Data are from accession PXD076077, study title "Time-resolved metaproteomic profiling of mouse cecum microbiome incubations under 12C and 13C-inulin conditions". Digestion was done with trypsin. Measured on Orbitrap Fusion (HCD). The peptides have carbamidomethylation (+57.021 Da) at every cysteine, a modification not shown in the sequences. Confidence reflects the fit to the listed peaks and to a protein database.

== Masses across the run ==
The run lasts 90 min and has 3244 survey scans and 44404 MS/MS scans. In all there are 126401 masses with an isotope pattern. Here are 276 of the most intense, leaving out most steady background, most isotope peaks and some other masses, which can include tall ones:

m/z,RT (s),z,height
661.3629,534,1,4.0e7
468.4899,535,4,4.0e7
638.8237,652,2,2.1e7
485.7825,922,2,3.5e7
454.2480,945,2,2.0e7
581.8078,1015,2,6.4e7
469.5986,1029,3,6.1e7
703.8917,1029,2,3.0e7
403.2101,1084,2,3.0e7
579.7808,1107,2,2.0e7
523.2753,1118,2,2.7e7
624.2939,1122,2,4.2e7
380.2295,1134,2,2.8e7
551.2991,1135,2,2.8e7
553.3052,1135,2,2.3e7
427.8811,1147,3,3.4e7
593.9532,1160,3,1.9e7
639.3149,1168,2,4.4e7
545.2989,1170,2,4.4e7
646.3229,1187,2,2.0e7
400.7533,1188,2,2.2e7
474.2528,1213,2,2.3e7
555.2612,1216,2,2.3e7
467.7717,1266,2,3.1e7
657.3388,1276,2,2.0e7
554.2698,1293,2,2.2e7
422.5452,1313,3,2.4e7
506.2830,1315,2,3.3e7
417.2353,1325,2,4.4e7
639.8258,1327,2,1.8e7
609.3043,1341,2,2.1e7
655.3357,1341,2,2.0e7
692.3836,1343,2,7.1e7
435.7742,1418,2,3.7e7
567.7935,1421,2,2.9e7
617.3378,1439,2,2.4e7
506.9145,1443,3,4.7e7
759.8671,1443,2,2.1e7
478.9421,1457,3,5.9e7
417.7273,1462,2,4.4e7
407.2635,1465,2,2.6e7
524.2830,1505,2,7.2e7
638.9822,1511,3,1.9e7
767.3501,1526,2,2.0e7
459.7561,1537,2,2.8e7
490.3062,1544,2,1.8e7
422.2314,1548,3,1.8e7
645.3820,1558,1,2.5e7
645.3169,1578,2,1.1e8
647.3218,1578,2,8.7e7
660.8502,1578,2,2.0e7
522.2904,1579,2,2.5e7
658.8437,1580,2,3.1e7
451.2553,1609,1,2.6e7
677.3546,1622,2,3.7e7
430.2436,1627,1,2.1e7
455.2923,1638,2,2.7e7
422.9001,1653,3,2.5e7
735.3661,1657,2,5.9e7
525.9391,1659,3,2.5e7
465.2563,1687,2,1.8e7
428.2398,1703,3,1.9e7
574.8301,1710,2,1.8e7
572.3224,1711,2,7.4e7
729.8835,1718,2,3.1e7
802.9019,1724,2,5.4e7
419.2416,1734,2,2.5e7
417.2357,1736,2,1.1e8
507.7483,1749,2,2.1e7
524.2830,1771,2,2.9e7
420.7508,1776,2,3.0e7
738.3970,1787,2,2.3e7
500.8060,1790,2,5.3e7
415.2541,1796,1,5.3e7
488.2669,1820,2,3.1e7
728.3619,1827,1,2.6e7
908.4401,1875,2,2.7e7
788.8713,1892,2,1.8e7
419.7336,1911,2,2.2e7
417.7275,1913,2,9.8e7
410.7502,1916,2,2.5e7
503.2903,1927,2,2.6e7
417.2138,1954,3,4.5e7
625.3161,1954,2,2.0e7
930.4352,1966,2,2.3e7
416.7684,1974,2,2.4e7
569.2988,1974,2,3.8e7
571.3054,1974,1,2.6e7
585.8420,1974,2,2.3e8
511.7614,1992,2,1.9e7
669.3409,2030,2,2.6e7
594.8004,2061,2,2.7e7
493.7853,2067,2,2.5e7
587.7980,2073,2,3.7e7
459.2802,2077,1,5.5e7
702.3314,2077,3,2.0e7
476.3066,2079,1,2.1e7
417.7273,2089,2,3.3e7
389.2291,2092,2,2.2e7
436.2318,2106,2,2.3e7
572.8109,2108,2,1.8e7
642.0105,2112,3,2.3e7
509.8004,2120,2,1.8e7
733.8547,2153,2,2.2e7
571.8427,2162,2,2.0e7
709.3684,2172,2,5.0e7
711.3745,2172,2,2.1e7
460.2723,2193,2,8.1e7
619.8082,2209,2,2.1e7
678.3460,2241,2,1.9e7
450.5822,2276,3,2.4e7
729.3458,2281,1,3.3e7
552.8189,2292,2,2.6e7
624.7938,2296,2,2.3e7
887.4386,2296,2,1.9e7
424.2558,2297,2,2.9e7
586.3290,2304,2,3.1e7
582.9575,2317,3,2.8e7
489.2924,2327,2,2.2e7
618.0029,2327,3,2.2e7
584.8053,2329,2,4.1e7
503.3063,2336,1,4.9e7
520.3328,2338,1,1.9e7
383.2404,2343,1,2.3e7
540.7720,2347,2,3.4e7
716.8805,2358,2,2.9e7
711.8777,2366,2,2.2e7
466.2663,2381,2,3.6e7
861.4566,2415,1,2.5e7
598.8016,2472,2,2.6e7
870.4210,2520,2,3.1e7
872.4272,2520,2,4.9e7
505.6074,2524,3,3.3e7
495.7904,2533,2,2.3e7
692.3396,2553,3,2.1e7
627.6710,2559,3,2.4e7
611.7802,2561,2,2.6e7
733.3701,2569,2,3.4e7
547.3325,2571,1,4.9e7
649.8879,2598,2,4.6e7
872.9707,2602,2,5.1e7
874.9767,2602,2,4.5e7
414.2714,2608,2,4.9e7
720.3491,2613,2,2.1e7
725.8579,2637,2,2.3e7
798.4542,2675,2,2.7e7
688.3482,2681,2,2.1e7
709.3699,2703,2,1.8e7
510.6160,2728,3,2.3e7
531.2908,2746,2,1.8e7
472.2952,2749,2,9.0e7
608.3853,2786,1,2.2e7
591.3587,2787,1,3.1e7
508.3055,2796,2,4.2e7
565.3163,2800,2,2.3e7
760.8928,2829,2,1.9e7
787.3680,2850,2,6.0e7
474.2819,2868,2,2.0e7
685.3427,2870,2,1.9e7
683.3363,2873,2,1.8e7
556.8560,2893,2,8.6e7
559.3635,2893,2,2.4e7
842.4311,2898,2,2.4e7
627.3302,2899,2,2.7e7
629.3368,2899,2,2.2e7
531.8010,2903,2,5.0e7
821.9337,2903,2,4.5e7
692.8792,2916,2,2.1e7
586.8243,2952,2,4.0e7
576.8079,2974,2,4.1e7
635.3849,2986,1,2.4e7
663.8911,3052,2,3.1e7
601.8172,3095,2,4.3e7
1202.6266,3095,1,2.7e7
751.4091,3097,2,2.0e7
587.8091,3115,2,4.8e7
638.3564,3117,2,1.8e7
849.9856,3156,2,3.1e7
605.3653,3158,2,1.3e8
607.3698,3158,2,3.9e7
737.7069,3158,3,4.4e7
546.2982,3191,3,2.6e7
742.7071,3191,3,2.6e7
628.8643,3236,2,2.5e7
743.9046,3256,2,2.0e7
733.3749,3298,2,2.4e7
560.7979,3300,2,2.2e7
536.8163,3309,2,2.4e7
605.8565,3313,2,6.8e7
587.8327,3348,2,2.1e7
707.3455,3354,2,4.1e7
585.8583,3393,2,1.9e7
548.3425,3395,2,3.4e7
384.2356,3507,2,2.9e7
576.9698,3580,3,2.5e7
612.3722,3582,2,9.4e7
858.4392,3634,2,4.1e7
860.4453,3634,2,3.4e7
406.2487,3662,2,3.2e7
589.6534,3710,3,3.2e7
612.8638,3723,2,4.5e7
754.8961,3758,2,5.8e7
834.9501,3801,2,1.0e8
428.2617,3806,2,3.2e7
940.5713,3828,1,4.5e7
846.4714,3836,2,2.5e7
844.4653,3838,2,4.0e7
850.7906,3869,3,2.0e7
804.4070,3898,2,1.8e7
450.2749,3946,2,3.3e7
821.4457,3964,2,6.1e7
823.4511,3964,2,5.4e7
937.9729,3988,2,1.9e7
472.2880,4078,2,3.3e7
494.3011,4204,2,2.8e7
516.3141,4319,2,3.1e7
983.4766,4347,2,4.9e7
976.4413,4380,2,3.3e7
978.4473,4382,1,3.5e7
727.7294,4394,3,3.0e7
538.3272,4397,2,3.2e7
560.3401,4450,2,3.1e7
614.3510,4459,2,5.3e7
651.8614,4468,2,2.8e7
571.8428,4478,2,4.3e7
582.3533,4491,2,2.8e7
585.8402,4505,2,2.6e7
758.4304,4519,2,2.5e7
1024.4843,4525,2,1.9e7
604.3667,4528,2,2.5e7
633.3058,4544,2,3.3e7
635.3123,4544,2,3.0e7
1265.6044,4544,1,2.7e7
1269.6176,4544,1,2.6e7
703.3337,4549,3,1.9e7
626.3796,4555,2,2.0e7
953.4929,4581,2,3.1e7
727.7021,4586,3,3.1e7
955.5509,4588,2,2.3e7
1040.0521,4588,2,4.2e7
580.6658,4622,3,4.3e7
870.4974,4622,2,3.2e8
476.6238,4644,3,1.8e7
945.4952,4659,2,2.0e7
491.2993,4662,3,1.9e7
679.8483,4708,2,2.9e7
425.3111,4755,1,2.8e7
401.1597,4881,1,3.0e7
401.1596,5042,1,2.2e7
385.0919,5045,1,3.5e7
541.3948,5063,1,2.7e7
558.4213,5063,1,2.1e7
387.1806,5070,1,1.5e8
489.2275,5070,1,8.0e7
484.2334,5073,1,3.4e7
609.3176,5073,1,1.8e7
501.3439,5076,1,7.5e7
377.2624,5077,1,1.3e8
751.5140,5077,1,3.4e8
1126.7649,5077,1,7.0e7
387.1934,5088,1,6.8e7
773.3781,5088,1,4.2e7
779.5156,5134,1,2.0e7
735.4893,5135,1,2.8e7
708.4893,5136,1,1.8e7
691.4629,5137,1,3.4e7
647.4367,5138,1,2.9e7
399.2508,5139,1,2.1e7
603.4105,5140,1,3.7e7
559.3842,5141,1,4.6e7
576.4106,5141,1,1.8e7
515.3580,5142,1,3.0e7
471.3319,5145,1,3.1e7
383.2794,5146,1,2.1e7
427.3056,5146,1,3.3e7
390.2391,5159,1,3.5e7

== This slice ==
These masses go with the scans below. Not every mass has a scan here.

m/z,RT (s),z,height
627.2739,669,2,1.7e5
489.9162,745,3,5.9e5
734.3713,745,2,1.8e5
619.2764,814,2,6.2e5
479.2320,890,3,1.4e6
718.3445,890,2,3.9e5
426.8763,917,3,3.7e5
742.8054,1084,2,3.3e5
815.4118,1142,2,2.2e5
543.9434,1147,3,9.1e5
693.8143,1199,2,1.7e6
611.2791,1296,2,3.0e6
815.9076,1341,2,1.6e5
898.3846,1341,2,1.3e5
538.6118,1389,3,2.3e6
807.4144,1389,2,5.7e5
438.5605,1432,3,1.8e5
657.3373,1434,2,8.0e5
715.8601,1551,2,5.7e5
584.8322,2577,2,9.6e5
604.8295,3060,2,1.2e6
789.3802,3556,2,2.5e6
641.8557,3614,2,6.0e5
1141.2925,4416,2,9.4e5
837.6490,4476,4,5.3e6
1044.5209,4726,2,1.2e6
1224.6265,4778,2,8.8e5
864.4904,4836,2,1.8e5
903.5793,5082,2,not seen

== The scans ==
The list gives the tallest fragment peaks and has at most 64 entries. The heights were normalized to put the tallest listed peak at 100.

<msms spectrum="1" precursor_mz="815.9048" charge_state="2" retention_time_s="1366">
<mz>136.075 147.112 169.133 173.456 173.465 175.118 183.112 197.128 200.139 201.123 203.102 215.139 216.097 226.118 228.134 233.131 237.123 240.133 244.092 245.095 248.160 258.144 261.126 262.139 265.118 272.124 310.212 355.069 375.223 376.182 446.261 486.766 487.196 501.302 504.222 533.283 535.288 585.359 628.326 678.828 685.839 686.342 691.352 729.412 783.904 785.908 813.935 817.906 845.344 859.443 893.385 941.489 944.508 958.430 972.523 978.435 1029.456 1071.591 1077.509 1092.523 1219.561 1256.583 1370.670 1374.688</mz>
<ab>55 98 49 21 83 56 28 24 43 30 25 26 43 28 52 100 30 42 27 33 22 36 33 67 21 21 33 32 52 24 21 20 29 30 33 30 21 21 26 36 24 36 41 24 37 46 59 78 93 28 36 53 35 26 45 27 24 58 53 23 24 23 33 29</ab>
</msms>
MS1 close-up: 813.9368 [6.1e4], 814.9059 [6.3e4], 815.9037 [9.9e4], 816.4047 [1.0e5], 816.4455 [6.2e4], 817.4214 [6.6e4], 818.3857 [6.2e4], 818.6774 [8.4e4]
Call: M(+15.99)IN(+0.98)GEKPDSPVALDK
Match probability: 98%
Peak labels:
y1 147.112
b2-CH4SO 197.128
a2 233.131
b2 261.126
y2 262.139
y3 375.223
y4 446.261
y10++ 535.288
y12++ 628.326
y13++ 685.839
y13++ M+1 686.342
y7 729.412
p-CH4SO++ 783.904
y9 941.489
b12 1256.583
y13 1370.670

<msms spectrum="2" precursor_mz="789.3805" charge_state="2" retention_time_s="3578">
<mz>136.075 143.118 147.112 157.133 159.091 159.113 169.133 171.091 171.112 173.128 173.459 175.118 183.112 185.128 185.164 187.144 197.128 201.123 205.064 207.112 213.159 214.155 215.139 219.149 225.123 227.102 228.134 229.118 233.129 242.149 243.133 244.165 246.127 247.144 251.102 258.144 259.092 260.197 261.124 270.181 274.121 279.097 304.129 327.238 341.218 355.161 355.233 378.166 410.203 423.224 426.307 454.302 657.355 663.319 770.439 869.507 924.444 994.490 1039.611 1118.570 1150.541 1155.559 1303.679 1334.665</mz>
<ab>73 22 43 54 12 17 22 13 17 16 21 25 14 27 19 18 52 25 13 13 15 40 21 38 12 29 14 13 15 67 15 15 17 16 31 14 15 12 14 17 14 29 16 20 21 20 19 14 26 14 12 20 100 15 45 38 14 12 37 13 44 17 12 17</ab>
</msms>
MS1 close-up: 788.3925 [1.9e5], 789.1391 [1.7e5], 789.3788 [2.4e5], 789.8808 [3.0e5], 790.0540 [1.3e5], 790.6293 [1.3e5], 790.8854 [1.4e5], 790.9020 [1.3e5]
Call: QLADPEQMLEFEK
Match probability: 90%
Peak labels:
y1 147.112
a2 214.155
b2-NH3 225.123
b2 242.149
y2-H2O 258.144
b4-H2O 410.203
y3 423.224
y7 924.444
y9 1150.541

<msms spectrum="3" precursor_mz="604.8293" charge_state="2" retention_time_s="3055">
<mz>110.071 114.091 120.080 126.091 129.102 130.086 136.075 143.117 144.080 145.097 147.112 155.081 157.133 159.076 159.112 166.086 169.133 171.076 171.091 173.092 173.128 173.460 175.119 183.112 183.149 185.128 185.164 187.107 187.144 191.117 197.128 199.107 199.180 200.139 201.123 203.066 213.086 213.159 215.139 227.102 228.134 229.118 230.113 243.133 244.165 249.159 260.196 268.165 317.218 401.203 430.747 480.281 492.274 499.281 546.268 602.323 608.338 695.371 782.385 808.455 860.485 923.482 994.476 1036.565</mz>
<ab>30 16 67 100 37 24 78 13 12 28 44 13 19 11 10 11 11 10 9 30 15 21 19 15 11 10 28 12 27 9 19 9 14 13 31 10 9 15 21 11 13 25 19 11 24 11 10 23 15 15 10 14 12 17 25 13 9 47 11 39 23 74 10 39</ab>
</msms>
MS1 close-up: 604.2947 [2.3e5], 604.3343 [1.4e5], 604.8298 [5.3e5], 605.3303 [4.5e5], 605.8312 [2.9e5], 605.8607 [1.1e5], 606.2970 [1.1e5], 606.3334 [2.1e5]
Call: ATVELSKEFGK
Match probability: 80%
Peak labels:
imm F 120.080
y1-H2O 129.102
y1-NH3 130.086
a2 145.097
y1 147.112
b2-H2O 155.081
b2 173.092
y2-NH3 187.107
a3 244.165
b4 401.203
y5 608.338
y6 695.371
y7 808.455
y9 1036.565

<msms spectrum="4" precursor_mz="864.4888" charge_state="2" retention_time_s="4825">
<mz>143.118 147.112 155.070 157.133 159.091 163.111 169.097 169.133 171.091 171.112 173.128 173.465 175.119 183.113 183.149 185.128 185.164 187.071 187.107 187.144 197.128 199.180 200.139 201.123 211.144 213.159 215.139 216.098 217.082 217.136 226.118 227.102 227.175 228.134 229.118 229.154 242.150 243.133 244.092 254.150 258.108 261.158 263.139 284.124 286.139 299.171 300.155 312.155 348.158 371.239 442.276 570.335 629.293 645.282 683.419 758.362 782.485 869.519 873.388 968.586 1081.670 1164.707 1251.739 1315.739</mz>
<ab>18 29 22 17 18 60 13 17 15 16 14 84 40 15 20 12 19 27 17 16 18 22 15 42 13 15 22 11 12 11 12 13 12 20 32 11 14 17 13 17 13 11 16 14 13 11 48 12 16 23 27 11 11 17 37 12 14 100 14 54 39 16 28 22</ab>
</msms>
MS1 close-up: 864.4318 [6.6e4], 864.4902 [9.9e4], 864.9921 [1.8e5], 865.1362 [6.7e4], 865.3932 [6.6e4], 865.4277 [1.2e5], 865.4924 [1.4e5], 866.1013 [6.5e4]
Call: EGLLSM(+15.99)LVSVLQAPVR
Match probability: 99%
Peak labels:
y1 175.119
b2 187.071
b3 300.155
LSM(+15.99) internal 348.158
y3 371.239
y4 442.276
y5 570.335
b6-H2O 629.293
y6 683.419
y7 782.485
y8 869.519
y9 968.586
y10 1081.670
y11-CH4SO 1164.707
y12-CH4SO 1251.739
y12 1315.739

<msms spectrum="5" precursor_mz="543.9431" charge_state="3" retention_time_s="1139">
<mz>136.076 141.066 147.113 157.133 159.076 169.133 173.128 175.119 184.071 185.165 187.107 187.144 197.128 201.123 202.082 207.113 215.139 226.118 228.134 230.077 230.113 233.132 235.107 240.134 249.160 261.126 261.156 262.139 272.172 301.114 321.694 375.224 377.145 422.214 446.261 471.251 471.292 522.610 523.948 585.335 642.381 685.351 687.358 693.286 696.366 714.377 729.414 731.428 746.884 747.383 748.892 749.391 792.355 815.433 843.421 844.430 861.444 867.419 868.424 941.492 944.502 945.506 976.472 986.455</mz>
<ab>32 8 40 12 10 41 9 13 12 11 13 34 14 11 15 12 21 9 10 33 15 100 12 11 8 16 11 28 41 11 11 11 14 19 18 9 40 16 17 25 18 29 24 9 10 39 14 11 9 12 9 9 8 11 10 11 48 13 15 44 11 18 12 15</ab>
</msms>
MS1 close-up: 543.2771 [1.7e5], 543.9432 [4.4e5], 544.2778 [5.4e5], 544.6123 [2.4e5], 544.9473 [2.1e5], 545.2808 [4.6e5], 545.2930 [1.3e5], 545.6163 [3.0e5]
Compared with scan 1, the neutral mass is about 0.99 Da lighter. Shared peaks include that scan's b2, y1, y2, y3, y4, y7 and y9. Moved by the same mass, divided by the ion's charge: that scan's y13++ to 685.351.
Call: M(+15.99)INGEKPDSPVALDK
Match probability: 99%
Peak labels:
y1 147.113
b2-CH4SO 197.128
a2 233.132
b2 261.126
y2 262.139
NGE internal 301.114
y6++ 321.694
y3 375.224
y4 446.261
y9++ 471.251
p-CH4SO+++ 522.610
y6 642.381
y13++ 685.351
y7 729.414
y9 941.492

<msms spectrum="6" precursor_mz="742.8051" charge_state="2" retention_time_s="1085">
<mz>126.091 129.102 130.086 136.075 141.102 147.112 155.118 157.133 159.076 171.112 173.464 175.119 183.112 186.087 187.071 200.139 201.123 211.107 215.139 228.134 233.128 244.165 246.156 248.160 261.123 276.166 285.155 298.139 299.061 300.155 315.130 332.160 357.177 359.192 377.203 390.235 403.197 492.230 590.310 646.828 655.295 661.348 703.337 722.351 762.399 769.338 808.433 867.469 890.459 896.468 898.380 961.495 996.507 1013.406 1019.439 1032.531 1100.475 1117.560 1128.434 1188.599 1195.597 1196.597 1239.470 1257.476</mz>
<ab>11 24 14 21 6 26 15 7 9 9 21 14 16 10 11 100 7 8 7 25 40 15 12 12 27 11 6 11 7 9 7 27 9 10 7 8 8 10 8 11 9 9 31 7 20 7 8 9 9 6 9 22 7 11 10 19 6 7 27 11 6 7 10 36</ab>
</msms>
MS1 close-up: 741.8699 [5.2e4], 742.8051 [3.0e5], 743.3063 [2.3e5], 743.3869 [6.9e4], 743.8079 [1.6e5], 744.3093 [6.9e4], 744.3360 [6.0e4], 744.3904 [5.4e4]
Call: NLEDDENYDETK
Match probability: 99%
Peak labels:
y1-H2O 129.102
y1-NH3 130.086
imm Y 136.075
y1 147.112
a2 200.139
b2-NH3 211.107
b2 228.134
y2 248.160
b3 357.177
y3-H2O 359.192
y3 377.203
y4 492.230
y5 655.295
y6 769.338
y7 898.380
y8 1013.406
y9 1128.434
y10-H2O 1239.470
y10 1257.476

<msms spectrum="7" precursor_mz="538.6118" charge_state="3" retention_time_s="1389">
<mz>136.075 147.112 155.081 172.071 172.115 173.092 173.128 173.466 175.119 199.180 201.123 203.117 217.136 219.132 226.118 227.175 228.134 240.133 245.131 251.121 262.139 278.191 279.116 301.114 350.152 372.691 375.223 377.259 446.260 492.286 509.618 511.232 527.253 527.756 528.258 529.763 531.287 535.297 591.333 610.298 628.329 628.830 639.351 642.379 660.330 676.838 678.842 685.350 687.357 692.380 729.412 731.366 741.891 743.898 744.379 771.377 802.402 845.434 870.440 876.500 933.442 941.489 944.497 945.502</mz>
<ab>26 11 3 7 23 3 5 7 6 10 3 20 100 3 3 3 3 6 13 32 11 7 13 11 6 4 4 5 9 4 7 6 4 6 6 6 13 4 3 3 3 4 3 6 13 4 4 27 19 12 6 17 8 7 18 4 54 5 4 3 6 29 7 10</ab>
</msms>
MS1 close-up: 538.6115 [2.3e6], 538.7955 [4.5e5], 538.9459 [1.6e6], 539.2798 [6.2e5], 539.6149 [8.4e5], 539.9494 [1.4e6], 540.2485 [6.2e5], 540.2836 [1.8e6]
Against scan 5, this peptide measures about 15.99 Da lighter. Recurring here: that scan's y1, y2, y3, y4, y6, y7, y9 and y13++. Moved by the same mass: that scan's b2 to 245.131.
Call: MINGEKPDSPVALDK
Match probability: 99%
Peak labels:
y1 147.112
a2 217.136
b2 245.131
y2 262.139
NGE internal 301.114
y3 375.223
y4 446.260
y10++ 535.297
y12++ 628.329
y12++ M+1 628.830
y6 642.379
y13++ 685.350
y7 729.412
y14++ 741.891
y9 941.489

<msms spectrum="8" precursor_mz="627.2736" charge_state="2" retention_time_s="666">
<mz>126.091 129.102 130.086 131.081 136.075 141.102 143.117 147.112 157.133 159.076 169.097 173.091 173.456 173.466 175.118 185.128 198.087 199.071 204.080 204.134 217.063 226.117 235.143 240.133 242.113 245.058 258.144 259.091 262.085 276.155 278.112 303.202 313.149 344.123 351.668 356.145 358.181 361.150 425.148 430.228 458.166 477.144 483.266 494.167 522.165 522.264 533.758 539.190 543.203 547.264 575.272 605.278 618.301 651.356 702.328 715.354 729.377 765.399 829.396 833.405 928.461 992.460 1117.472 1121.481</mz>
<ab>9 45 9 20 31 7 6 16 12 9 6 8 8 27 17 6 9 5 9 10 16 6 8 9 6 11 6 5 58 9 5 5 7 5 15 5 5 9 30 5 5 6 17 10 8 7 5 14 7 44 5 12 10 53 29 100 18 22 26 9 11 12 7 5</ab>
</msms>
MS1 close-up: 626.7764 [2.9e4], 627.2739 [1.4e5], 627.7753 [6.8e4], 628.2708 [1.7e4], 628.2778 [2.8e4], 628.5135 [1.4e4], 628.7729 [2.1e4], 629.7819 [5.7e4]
Call: M(+15.99)NYNPAPQM(+15.99)R
Match probability: 99%
Peak labels:
imm Y 136.075
y1 175.118
b2-CH4SO 198.087
b2-NH3 245.058
b2 262.085
y6++ 358.181
b3-CH4SO 361.150
b3 425.148
y4-CH4SO 483.266
b4-NH3 522.165
b4 539.190
y4 547.264
y5 618.301
y6-CH4SO 651.356
y6 715.354
y7-CH4SO 765.399
y7 829.396
y8-CH4SO 928.461
y8 992.460

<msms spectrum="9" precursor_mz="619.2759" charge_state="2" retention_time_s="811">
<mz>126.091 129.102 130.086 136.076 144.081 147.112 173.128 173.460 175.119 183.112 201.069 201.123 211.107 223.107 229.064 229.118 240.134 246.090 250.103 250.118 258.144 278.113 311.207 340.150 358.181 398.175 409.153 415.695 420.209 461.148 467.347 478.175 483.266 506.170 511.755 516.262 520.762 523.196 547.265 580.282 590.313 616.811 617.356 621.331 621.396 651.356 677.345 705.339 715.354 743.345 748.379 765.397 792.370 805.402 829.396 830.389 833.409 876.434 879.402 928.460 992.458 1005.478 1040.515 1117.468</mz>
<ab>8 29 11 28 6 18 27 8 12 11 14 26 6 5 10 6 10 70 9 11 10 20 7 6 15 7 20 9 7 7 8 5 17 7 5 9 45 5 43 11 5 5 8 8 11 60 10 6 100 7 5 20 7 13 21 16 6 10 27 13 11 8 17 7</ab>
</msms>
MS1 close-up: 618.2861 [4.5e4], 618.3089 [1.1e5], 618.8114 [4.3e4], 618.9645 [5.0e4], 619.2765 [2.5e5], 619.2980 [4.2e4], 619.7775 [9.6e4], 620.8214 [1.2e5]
Against scan 8, this peptide measures about 16.00 Da lighter. Shared peaks include that scan's y1, y4, y6, y6++, y7 and y8. Moved by the same mass: scan 8's b2 to 246.090, b3 to 409.153, b4 to 523.196.
Call: MNYNPAPQM(+15.99)R
Match probability: 99%
Peak labels:
imm Y 136.076
y1 175.119
b2-NH3 229.064
b2 246.090
y6++ 358.181
b3 409.153
y4-CH4SO 483.266
b4-NH3 506.170
b4 523.196
y4 547.265
y6-CH4SO 651.356
y6 715.354
y7-CH4SO 765.397
y7 829.396
y8-CH4SO 928.460
y8 992.458

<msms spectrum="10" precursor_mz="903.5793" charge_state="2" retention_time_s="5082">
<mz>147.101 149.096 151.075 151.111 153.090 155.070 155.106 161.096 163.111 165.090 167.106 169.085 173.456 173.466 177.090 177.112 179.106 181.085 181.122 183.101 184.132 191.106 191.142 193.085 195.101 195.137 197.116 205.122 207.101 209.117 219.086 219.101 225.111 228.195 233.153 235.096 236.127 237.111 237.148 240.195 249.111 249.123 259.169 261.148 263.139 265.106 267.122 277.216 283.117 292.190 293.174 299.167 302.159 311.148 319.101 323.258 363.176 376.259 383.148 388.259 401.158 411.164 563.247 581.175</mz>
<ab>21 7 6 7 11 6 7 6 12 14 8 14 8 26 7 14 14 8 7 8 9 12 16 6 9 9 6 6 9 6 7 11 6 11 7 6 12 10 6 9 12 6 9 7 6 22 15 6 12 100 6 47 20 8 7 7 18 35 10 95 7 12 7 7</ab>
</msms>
Call: unassigned

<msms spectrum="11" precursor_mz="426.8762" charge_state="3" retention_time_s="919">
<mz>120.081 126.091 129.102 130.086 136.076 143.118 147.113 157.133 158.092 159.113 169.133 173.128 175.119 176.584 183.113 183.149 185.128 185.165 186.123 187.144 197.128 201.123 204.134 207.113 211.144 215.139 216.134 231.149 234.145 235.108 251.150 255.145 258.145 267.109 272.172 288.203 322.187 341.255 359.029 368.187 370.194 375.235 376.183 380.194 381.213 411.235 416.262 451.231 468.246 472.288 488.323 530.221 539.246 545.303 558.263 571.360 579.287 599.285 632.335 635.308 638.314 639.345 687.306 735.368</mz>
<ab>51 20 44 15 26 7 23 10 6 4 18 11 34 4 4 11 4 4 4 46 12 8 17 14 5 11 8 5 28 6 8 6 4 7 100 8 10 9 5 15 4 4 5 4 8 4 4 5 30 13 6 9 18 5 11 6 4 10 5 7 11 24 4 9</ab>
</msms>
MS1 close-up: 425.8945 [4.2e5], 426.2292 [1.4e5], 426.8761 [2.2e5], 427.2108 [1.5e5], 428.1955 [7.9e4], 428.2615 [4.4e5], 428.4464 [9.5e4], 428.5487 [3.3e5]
Call: ALHEQTMSFSK
Match probability: 99%
Peak labels:
imm F 120.081
y1-H2O 129.102
y1-NH3 130.086
y1 147.113
a2 157.133
b2 185.128
y2-H2O 216.134
y2 234.145
b3 322.187
LHE internal 380.194
y3 381.213
b4 451.231
y4 468.246
b5 579.287
y5 599.285

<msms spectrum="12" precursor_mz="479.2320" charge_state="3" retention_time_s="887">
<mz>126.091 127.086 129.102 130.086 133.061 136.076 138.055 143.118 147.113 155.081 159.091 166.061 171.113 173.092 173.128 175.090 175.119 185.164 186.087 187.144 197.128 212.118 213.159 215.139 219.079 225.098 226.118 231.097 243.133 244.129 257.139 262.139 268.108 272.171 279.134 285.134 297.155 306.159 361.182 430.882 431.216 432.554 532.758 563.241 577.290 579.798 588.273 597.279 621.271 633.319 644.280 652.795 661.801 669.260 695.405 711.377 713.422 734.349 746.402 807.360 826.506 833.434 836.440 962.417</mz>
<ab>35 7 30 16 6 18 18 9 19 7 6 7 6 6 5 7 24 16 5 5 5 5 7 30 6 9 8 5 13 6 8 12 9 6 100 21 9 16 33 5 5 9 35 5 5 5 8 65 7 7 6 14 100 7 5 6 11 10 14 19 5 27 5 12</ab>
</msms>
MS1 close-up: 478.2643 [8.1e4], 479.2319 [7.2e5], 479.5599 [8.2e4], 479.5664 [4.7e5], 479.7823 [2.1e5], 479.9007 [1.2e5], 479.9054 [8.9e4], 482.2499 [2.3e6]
Call: IEETRPFSDGER
Match probability: 99%
Peak labels:
y1 175.119
a2 215.139
b2 243.133
b5-H2O++ 306.159
y3 361.182
y9++ 532.758
y5 563.241
y10-H2O++ 588.273
y10++ 597.279
y11-H2O++ 652.795
y11++ 661.801
y7 807.360

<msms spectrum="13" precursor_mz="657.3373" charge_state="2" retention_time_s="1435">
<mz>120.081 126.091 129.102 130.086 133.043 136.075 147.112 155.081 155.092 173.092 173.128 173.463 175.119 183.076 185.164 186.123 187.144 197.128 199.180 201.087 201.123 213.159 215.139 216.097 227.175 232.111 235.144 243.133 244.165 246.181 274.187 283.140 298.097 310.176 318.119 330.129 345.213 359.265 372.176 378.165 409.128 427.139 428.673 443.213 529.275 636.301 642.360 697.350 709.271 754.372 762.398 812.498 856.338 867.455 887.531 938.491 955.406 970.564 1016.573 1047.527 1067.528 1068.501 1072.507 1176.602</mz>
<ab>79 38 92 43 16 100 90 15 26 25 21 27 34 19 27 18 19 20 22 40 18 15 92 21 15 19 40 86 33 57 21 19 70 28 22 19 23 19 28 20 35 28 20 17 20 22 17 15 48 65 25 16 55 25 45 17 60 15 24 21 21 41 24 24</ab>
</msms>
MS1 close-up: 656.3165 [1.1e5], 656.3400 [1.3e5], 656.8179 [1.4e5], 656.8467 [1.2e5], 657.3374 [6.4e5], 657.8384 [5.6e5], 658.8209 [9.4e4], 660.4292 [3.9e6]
Call: HCEPGQFVIVK
Match probability: 99%
Peak labels:
imm F 120.081
y1-H2O 129.102
y1-NH3 130.086
imm C(cam) 133.043
y1 147.112
y2 246.181
PGQ internal 283.140
b2 298.097
y3 359.265
b3-H2O 409.128
b3 427.139
b7++ 428.673
PGQFV internal 529.275
PGQFVI internal 642.360
b6 709.271
b7 856.338
y8 887.531
b8 955.406
y9 1016.573
b9 1068.501
y10 1176.602

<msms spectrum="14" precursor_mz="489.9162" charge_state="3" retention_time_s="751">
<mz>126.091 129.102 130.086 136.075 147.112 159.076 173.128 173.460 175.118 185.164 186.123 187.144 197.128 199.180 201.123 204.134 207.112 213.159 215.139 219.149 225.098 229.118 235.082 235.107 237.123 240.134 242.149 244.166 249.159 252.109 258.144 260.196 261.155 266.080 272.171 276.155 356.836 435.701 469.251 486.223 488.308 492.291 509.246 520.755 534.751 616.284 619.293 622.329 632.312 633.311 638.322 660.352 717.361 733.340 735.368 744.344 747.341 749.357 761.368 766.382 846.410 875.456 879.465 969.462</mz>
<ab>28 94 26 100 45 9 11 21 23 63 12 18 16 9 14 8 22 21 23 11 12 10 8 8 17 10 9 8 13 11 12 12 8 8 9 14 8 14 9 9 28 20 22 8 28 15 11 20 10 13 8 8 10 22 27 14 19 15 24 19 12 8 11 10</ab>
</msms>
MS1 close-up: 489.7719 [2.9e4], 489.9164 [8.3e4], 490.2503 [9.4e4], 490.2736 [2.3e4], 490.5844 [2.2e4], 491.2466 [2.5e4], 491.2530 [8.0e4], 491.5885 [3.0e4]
Call: NHGTVIVDYAHNK
Match probability: 99%
Peak labels:
y1-H2O 129.102
y1-NH3 130.086
imm Y 136.075
y1 147.112
b2-NH3 235.082
GTV-H2O internal 240.134
b2 252.109
GTV internal 258.144
y2 261.155
y4 469.251
b5 509.246
b6 622.329
y5 632.312
y6 747.341
y7 846.410

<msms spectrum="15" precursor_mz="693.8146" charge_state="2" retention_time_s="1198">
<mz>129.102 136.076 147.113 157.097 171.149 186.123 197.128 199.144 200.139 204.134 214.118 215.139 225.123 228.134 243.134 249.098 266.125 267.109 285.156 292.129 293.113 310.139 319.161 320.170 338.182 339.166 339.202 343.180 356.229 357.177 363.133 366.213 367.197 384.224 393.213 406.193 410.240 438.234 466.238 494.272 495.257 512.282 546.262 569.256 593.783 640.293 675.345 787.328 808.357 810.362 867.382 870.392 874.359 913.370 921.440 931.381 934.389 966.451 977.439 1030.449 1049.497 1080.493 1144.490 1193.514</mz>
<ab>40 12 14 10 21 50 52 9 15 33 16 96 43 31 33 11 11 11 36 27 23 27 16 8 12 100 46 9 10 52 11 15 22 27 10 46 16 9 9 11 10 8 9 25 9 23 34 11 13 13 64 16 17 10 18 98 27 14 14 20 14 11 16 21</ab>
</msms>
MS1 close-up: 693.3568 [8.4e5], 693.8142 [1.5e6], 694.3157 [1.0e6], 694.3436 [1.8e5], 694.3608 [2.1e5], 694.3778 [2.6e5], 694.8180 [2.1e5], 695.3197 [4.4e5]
Call: ELNVGSM(+15.99)AYSDGK
Match probability: 99%
Peak labels:
y1-H2O 129.102
imm Y 136.076
y1 147.113
VG internal 157.097
y2-H2O 186.123
LN-CO internal 200.139
y2 204.134
NV internal 214.118
a2 215.139
b2-H2O 225.123
LN internal 228.134
b2 243.134
y3 319.161
b3-H2O 339.166
b3 357.177
GSM(+15.99)A internal 363.133
LNVG internal 384.224
y4 406.193
b4-H2O 438.234
b5-H2O 495.257
y5 569.256
y6 640.293
y7 787.328
y8-CH4SO 810.362
y9-CH4SO 867.382
y8 874.359
y9-H2O 913.370
y9 931.381
y10-CH4SO 966.451
y10 1030.449
y11-CH4SO 1080.493
y11 1144.490
Likely interfering peptide: SIHQIFDEQNR (2+, m/z 693.84): b3 338.182, b4 466.238, y4 546.262, y6 808.357, y7 921.440, y8 1049.497

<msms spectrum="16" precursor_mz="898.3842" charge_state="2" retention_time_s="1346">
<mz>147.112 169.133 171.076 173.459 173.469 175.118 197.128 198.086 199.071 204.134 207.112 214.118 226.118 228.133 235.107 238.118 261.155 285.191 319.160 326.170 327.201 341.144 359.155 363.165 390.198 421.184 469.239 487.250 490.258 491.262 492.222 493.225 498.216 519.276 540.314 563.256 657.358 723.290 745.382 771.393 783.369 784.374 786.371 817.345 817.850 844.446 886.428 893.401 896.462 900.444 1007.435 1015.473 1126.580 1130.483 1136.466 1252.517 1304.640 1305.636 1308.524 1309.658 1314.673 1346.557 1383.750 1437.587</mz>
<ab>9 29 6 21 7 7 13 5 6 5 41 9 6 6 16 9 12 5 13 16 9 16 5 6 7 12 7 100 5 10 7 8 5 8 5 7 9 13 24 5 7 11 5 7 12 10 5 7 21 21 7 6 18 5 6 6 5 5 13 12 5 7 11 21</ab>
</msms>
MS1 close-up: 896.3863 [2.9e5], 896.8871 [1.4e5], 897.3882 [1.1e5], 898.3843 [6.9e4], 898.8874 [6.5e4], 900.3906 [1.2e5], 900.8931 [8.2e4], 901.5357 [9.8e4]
Call: SFQSTDDEDNGLPAGDK
Match probability: 99%
Peak labels:
y1 147.112
a2 207.112
PAG internal 226.118
b2 235.107
y3 319.160
PAGD internal 341.144
b3 363.165
y4 390.198
y5-H2O 469.239
y5 487.250
y7 657.358
y8 771.393
y9 886.428
y10 1015.473
y11 1130.483
y13 1346.557

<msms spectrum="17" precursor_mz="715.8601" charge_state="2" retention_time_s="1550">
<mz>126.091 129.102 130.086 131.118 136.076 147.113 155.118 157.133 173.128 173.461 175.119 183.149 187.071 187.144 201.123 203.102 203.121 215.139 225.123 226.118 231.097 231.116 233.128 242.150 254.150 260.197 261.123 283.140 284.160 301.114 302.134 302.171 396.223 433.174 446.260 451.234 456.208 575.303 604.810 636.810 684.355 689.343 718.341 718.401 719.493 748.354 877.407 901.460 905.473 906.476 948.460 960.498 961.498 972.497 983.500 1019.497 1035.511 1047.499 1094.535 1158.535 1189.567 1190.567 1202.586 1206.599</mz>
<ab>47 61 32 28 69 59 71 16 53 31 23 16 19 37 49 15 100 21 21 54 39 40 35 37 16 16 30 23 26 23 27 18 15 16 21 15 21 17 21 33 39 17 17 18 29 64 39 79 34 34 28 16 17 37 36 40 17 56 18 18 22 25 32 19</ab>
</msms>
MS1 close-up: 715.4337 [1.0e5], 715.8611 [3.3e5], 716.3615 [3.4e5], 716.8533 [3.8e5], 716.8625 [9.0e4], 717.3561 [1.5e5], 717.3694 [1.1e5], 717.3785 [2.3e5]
Call: unknown
Several fragments fit a peptide of similar m/z: VMTEAPTQELADK (2+, m/z 716.85): y1 147.113, b2 231.116, y4 446.260, y5 575.303, y8 901.460, y9 972.497, y11 1202.586

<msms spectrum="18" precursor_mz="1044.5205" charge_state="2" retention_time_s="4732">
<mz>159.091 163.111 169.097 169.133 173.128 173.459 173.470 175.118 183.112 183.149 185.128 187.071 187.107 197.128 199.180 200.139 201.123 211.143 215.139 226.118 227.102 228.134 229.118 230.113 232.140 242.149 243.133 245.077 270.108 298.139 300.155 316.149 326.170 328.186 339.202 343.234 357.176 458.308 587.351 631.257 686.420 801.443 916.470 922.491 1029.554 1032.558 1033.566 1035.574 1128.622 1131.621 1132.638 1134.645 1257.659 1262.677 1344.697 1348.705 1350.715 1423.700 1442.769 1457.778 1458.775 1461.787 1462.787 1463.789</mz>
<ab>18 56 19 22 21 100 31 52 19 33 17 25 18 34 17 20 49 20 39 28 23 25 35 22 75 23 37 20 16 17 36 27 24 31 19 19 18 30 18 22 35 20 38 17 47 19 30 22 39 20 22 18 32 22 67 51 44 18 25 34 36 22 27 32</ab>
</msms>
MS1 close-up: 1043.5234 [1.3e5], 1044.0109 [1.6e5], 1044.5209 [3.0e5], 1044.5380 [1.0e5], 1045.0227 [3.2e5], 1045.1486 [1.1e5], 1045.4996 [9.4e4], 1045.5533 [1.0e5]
Call: LSDEGELSEVIDDVELIGR
Match probability: 99%
Peak labels:
a2 173.128
y1 175.118
b2-H2O 183.112
b2 201.123
y2 232.140
b3-H2O 298.139
GEL internal 300.155
b3 316.149
VID internal 328.186
y4 458.308
y5 587.351
b6 631.257
y6 686.420
y7 801.443
y8 916.470
y9 1029.554
y10 1128.622
y11 1257.659
y12 1344.697
y13 1457.778
y13 M+1 1458.775

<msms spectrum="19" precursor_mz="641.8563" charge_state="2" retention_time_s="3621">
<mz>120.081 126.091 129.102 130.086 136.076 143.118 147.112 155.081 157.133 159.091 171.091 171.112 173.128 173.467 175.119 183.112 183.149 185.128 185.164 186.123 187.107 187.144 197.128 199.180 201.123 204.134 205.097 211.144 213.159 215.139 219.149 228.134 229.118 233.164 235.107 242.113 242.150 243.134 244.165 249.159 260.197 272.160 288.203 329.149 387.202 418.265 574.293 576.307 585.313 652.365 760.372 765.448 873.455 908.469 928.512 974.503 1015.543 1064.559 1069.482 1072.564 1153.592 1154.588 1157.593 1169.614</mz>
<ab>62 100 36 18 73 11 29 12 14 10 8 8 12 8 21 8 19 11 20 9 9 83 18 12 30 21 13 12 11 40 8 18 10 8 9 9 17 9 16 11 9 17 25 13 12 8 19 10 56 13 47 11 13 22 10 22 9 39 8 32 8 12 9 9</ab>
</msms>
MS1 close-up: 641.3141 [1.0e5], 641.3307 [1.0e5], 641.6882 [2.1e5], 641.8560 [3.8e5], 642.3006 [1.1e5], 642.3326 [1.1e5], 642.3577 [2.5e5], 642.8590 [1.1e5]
Call: LPGSYLFSTIGK
Match probability: 99%
Peak labels:
imm F 120.081
y1-H2O 129.102
y1-NH3 130.086
imm Y 136.076
y1 147.112
a2 183.149
y2-H2O 186.123
y2-NH3 187.107
y2 204.134
b2 211.144
PGS internal 242.113
TIG internal 272.160
y4 418.265
y11-H2O++ 576.307
y11++ 585.313
y6 652.365
y7 765.448
y8 928.512
y9 1015.543
y10 1072.564
y11 1169.614

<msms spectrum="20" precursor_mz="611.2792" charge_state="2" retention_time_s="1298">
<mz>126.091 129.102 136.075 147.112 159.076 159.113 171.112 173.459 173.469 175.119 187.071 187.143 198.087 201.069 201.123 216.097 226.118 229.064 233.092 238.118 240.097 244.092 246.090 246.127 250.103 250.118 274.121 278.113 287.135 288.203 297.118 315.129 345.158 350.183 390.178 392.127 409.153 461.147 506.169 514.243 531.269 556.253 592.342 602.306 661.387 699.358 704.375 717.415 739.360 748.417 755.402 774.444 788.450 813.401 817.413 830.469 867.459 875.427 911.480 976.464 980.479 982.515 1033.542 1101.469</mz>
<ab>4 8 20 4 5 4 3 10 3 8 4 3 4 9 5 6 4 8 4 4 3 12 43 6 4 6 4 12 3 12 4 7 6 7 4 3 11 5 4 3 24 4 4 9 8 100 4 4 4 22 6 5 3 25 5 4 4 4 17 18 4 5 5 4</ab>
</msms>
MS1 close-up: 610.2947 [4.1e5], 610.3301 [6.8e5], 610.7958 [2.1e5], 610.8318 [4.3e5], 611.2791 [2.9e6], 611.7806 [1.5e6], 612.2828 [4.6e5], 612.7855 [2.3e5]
Compared with scan 9, the neutral mass is about 15.99 Da lighter. The peaks in common include that scan's b2, b3 and y1. Shifted by that mass, divided by the ion's charge: that scan's y4 to 531.269, y6 to 699.358, y6++ to 350.183, y7 to 813.401, y8 to 976.464.
Call: MNYNPAPQMR
Match probability: 99%
Peak labels:
imm Y 136.075
y1 175.119
PQ internal 226.118
b2-NH3 229.064
b2 246.090
NY-CO internal 250.118
NY internal 278.113
y6++ 350.183
b3-NH3 392.127
b3 409.153
b4-NH3 506.169
y4-NH3 514.243
y4 531.269
y5 602.306
y6 699.358
y7 813.401
y8 976.464

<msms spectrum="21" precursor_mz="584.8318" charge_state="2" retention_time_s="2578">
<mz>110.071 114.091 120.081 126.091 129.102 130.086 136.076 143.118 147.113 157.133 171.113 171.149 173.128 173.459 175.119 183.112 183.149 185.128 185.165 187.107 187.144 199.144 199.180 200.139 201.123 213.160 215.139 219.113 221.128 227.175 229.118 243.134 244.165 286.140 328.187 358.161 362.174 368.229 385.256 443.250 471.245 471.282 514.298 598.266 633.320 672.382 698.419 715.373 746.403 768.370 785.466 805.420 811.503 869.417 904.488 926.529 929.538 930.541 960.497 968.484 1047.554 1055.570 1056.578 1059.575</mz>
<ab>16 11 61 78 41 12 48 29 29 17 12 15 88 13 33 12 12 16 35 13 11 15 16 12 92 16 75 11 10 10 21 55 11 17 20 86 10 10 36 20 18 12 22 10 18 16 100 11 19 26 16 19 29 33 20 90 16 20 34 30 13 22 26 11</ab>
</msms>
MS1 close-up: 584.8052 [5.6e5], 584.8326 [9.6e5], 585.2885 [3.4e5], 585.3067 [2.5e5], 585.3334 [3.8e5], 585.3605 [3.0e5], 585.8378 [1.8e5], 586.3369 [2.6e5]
Call: IEDIIAEPIR
Match probability: 99%
Peak labels:
y1 175.119
a2 215.139
b2 243.134
b3 358.161
y3-NH3 368.229
y3 385.256
a4 443.250
b4 471.245
y4 514.298
y6 698.419
y7 811.503
y8 926.529
y9 1055.570
y9 M+1 1056.578

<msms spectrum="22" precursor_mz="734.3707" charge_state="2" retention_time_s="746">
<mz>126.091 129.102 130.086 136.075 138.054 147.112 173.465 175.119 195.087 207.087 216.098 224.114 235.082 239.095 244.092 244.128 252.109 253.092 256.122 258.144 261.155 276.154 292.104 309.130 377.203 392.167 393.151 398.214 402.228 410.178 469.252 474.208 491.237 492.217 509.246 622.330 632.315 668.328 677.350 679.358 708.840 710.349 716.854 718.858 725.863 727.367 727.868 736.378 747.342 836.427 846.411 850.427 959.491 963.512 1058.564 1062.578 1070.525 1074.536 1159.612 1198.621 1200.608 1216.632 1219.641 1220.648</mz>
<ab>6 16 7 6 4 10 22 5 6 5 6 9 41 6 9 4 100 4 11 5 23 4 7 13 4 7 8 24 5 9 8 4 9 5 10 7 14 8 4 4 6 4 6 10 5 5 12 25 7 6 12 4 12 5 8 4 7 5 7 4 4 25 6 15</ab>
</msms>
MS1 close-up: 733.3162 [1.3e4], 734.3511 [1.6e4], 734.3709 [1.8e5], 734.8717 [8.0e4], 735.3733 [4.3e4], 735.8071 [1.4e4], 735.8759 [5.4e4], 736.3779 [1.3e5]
The same neutral mass as scan 14, at another charge and at about the same time. Shared peaks include that scan's b5, b6, y1, y2, y4, y5, y6 and y7.
Call: NHGTVIVDYAHNK
Match probability: 99%
Peak labels:
y1-H2O 129.102
y1-NH3 130.086
imm Y 136.075
y1 147.112
HG internal 195.087
a2 224.114
b2-NH3 235.082
y2-NH3 244.128
b2 252.109
GTV internal 258.144
y2 261.155
b3-NH3 292.104
b3 309.130
b4-H2O 392.167
b4-NH3 393.151
y3 398.214
b4 410.178
y4 469.252
b5-H2O 491.237
b5-NH3 492.217
b5 509.246
b6 622.330
y5 632.315
y12++ 677.350
p-NH3++ 725.863
y6 747.342
b8 836.427
y7 846.411
y8 959.491
y9 1058.564
b10 1070.525
y10 1159.612
y11-H2O 1198.621
y11 1216.632

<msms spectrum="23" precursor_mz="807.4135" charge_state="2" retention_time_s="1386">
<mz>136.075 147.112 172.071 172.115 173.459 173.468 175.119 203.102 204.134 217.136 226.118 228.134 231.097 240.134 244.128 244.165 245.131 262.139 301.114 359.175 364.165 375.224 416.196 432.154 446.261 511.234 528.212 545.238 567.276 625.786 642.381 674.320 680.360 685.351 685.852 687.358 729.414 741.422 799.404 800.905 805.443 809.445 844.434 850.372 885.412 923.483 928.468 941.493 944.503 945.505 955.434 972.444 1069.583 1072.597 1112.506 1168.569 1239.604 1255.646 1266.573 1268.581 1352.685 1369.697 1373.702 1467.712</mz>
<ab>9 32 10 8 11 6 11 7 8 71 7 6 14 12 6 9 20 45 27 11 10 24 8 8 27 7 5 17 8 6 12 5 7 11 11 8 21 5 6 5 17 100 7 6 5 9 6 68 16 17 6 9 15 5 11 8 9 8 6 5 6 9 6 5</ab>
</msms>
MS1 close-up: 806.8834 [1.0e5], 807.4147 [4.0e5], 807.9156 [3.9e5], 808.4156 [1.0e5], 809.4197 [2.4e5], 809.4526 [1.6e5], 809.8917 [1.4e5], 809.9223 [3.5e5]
The same neutral mass as scan 7, in a different charge state and at about the same time. Shared peaks include that scan's y1, y2, y3, y4, y6, y7, y9 and y13++.
Call: MINGEKPDSPVALDK
Match probability: 99%
Peak labels:
y1 147.112
NG internal 172.071
a2 217.136
IN internal 228.134
y2-H2O 244.128
b2 245.131
y2 262.139
NGE internal 301.114
b3 359.175
y3 375.224
b4 416.196
y4 446.261
b5-NH3 528.212
b5 545.238
PDSPVA internal 567.276
y6 642.381
y13++ 685.351
y13++ M+1 685.852
y7 729.414
y8 844.434
b8 885.412
y9-H2O 923.483
y9 941.493
b9 972.444
y10 1069.583
b11 1168.569
b12 1239.604
y12 1255.646
b13 1352.685
y13 1369.697
b14 1467.712

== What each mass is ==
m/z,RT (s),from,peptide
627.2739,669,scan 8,M(+15.99)NYNPAPQM(+15.99)R
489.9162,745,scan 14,NHGTVIVDYAHNK
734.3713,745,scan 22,NHGTVIVDYAHNK
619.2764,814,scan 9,MNYNPAPQM(+15.99)R
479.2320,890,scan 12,IEETRPFSDGER
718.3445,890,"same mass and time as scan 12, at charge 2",IEETRPFSDGER
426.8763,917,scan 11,ALHEQTMSFSK
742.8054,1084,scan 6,NLEDDENYDETK
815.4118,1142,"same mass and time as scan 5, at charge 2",M(+15.99)INGEKPDSPVALDK
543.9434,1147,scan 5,M(+15.99)INGEKPDSPVALDK
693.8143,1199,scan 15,ELNVGSM(+15.99)AYSDGK
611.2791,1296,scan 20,MNYNPAPQMR
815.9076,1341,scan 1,M(+15.99)IN(+0.98)GEKPDSPVALDK
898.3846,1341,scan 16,SFQSTDDEDNGLPAGDK
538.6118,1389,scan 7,MINGEKPDSPVALDK
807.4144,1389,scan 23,MINGEKPDSPVALDK
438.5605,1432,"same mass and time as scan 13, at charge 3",HCEPGQFVIVK
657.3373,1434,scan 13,HCEPGQFVIVK
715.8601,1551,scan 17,unlabelled
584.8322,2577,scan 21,IEDIIAEPIR
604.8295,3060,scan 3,ATVELSKEFGK (uncertain)
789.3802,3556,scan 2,QLADPEQMLEFEK
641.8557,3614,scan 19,LPGSYLFSTIGK
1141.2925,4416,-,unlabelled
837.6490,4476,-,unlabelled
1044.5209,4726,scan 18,LSDEGELSEVIDDVELIGR
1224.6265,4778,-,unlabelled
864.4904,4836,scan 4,EGLLSM(+15.99)LVSVLQAPVR
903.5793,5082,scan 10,unlabelled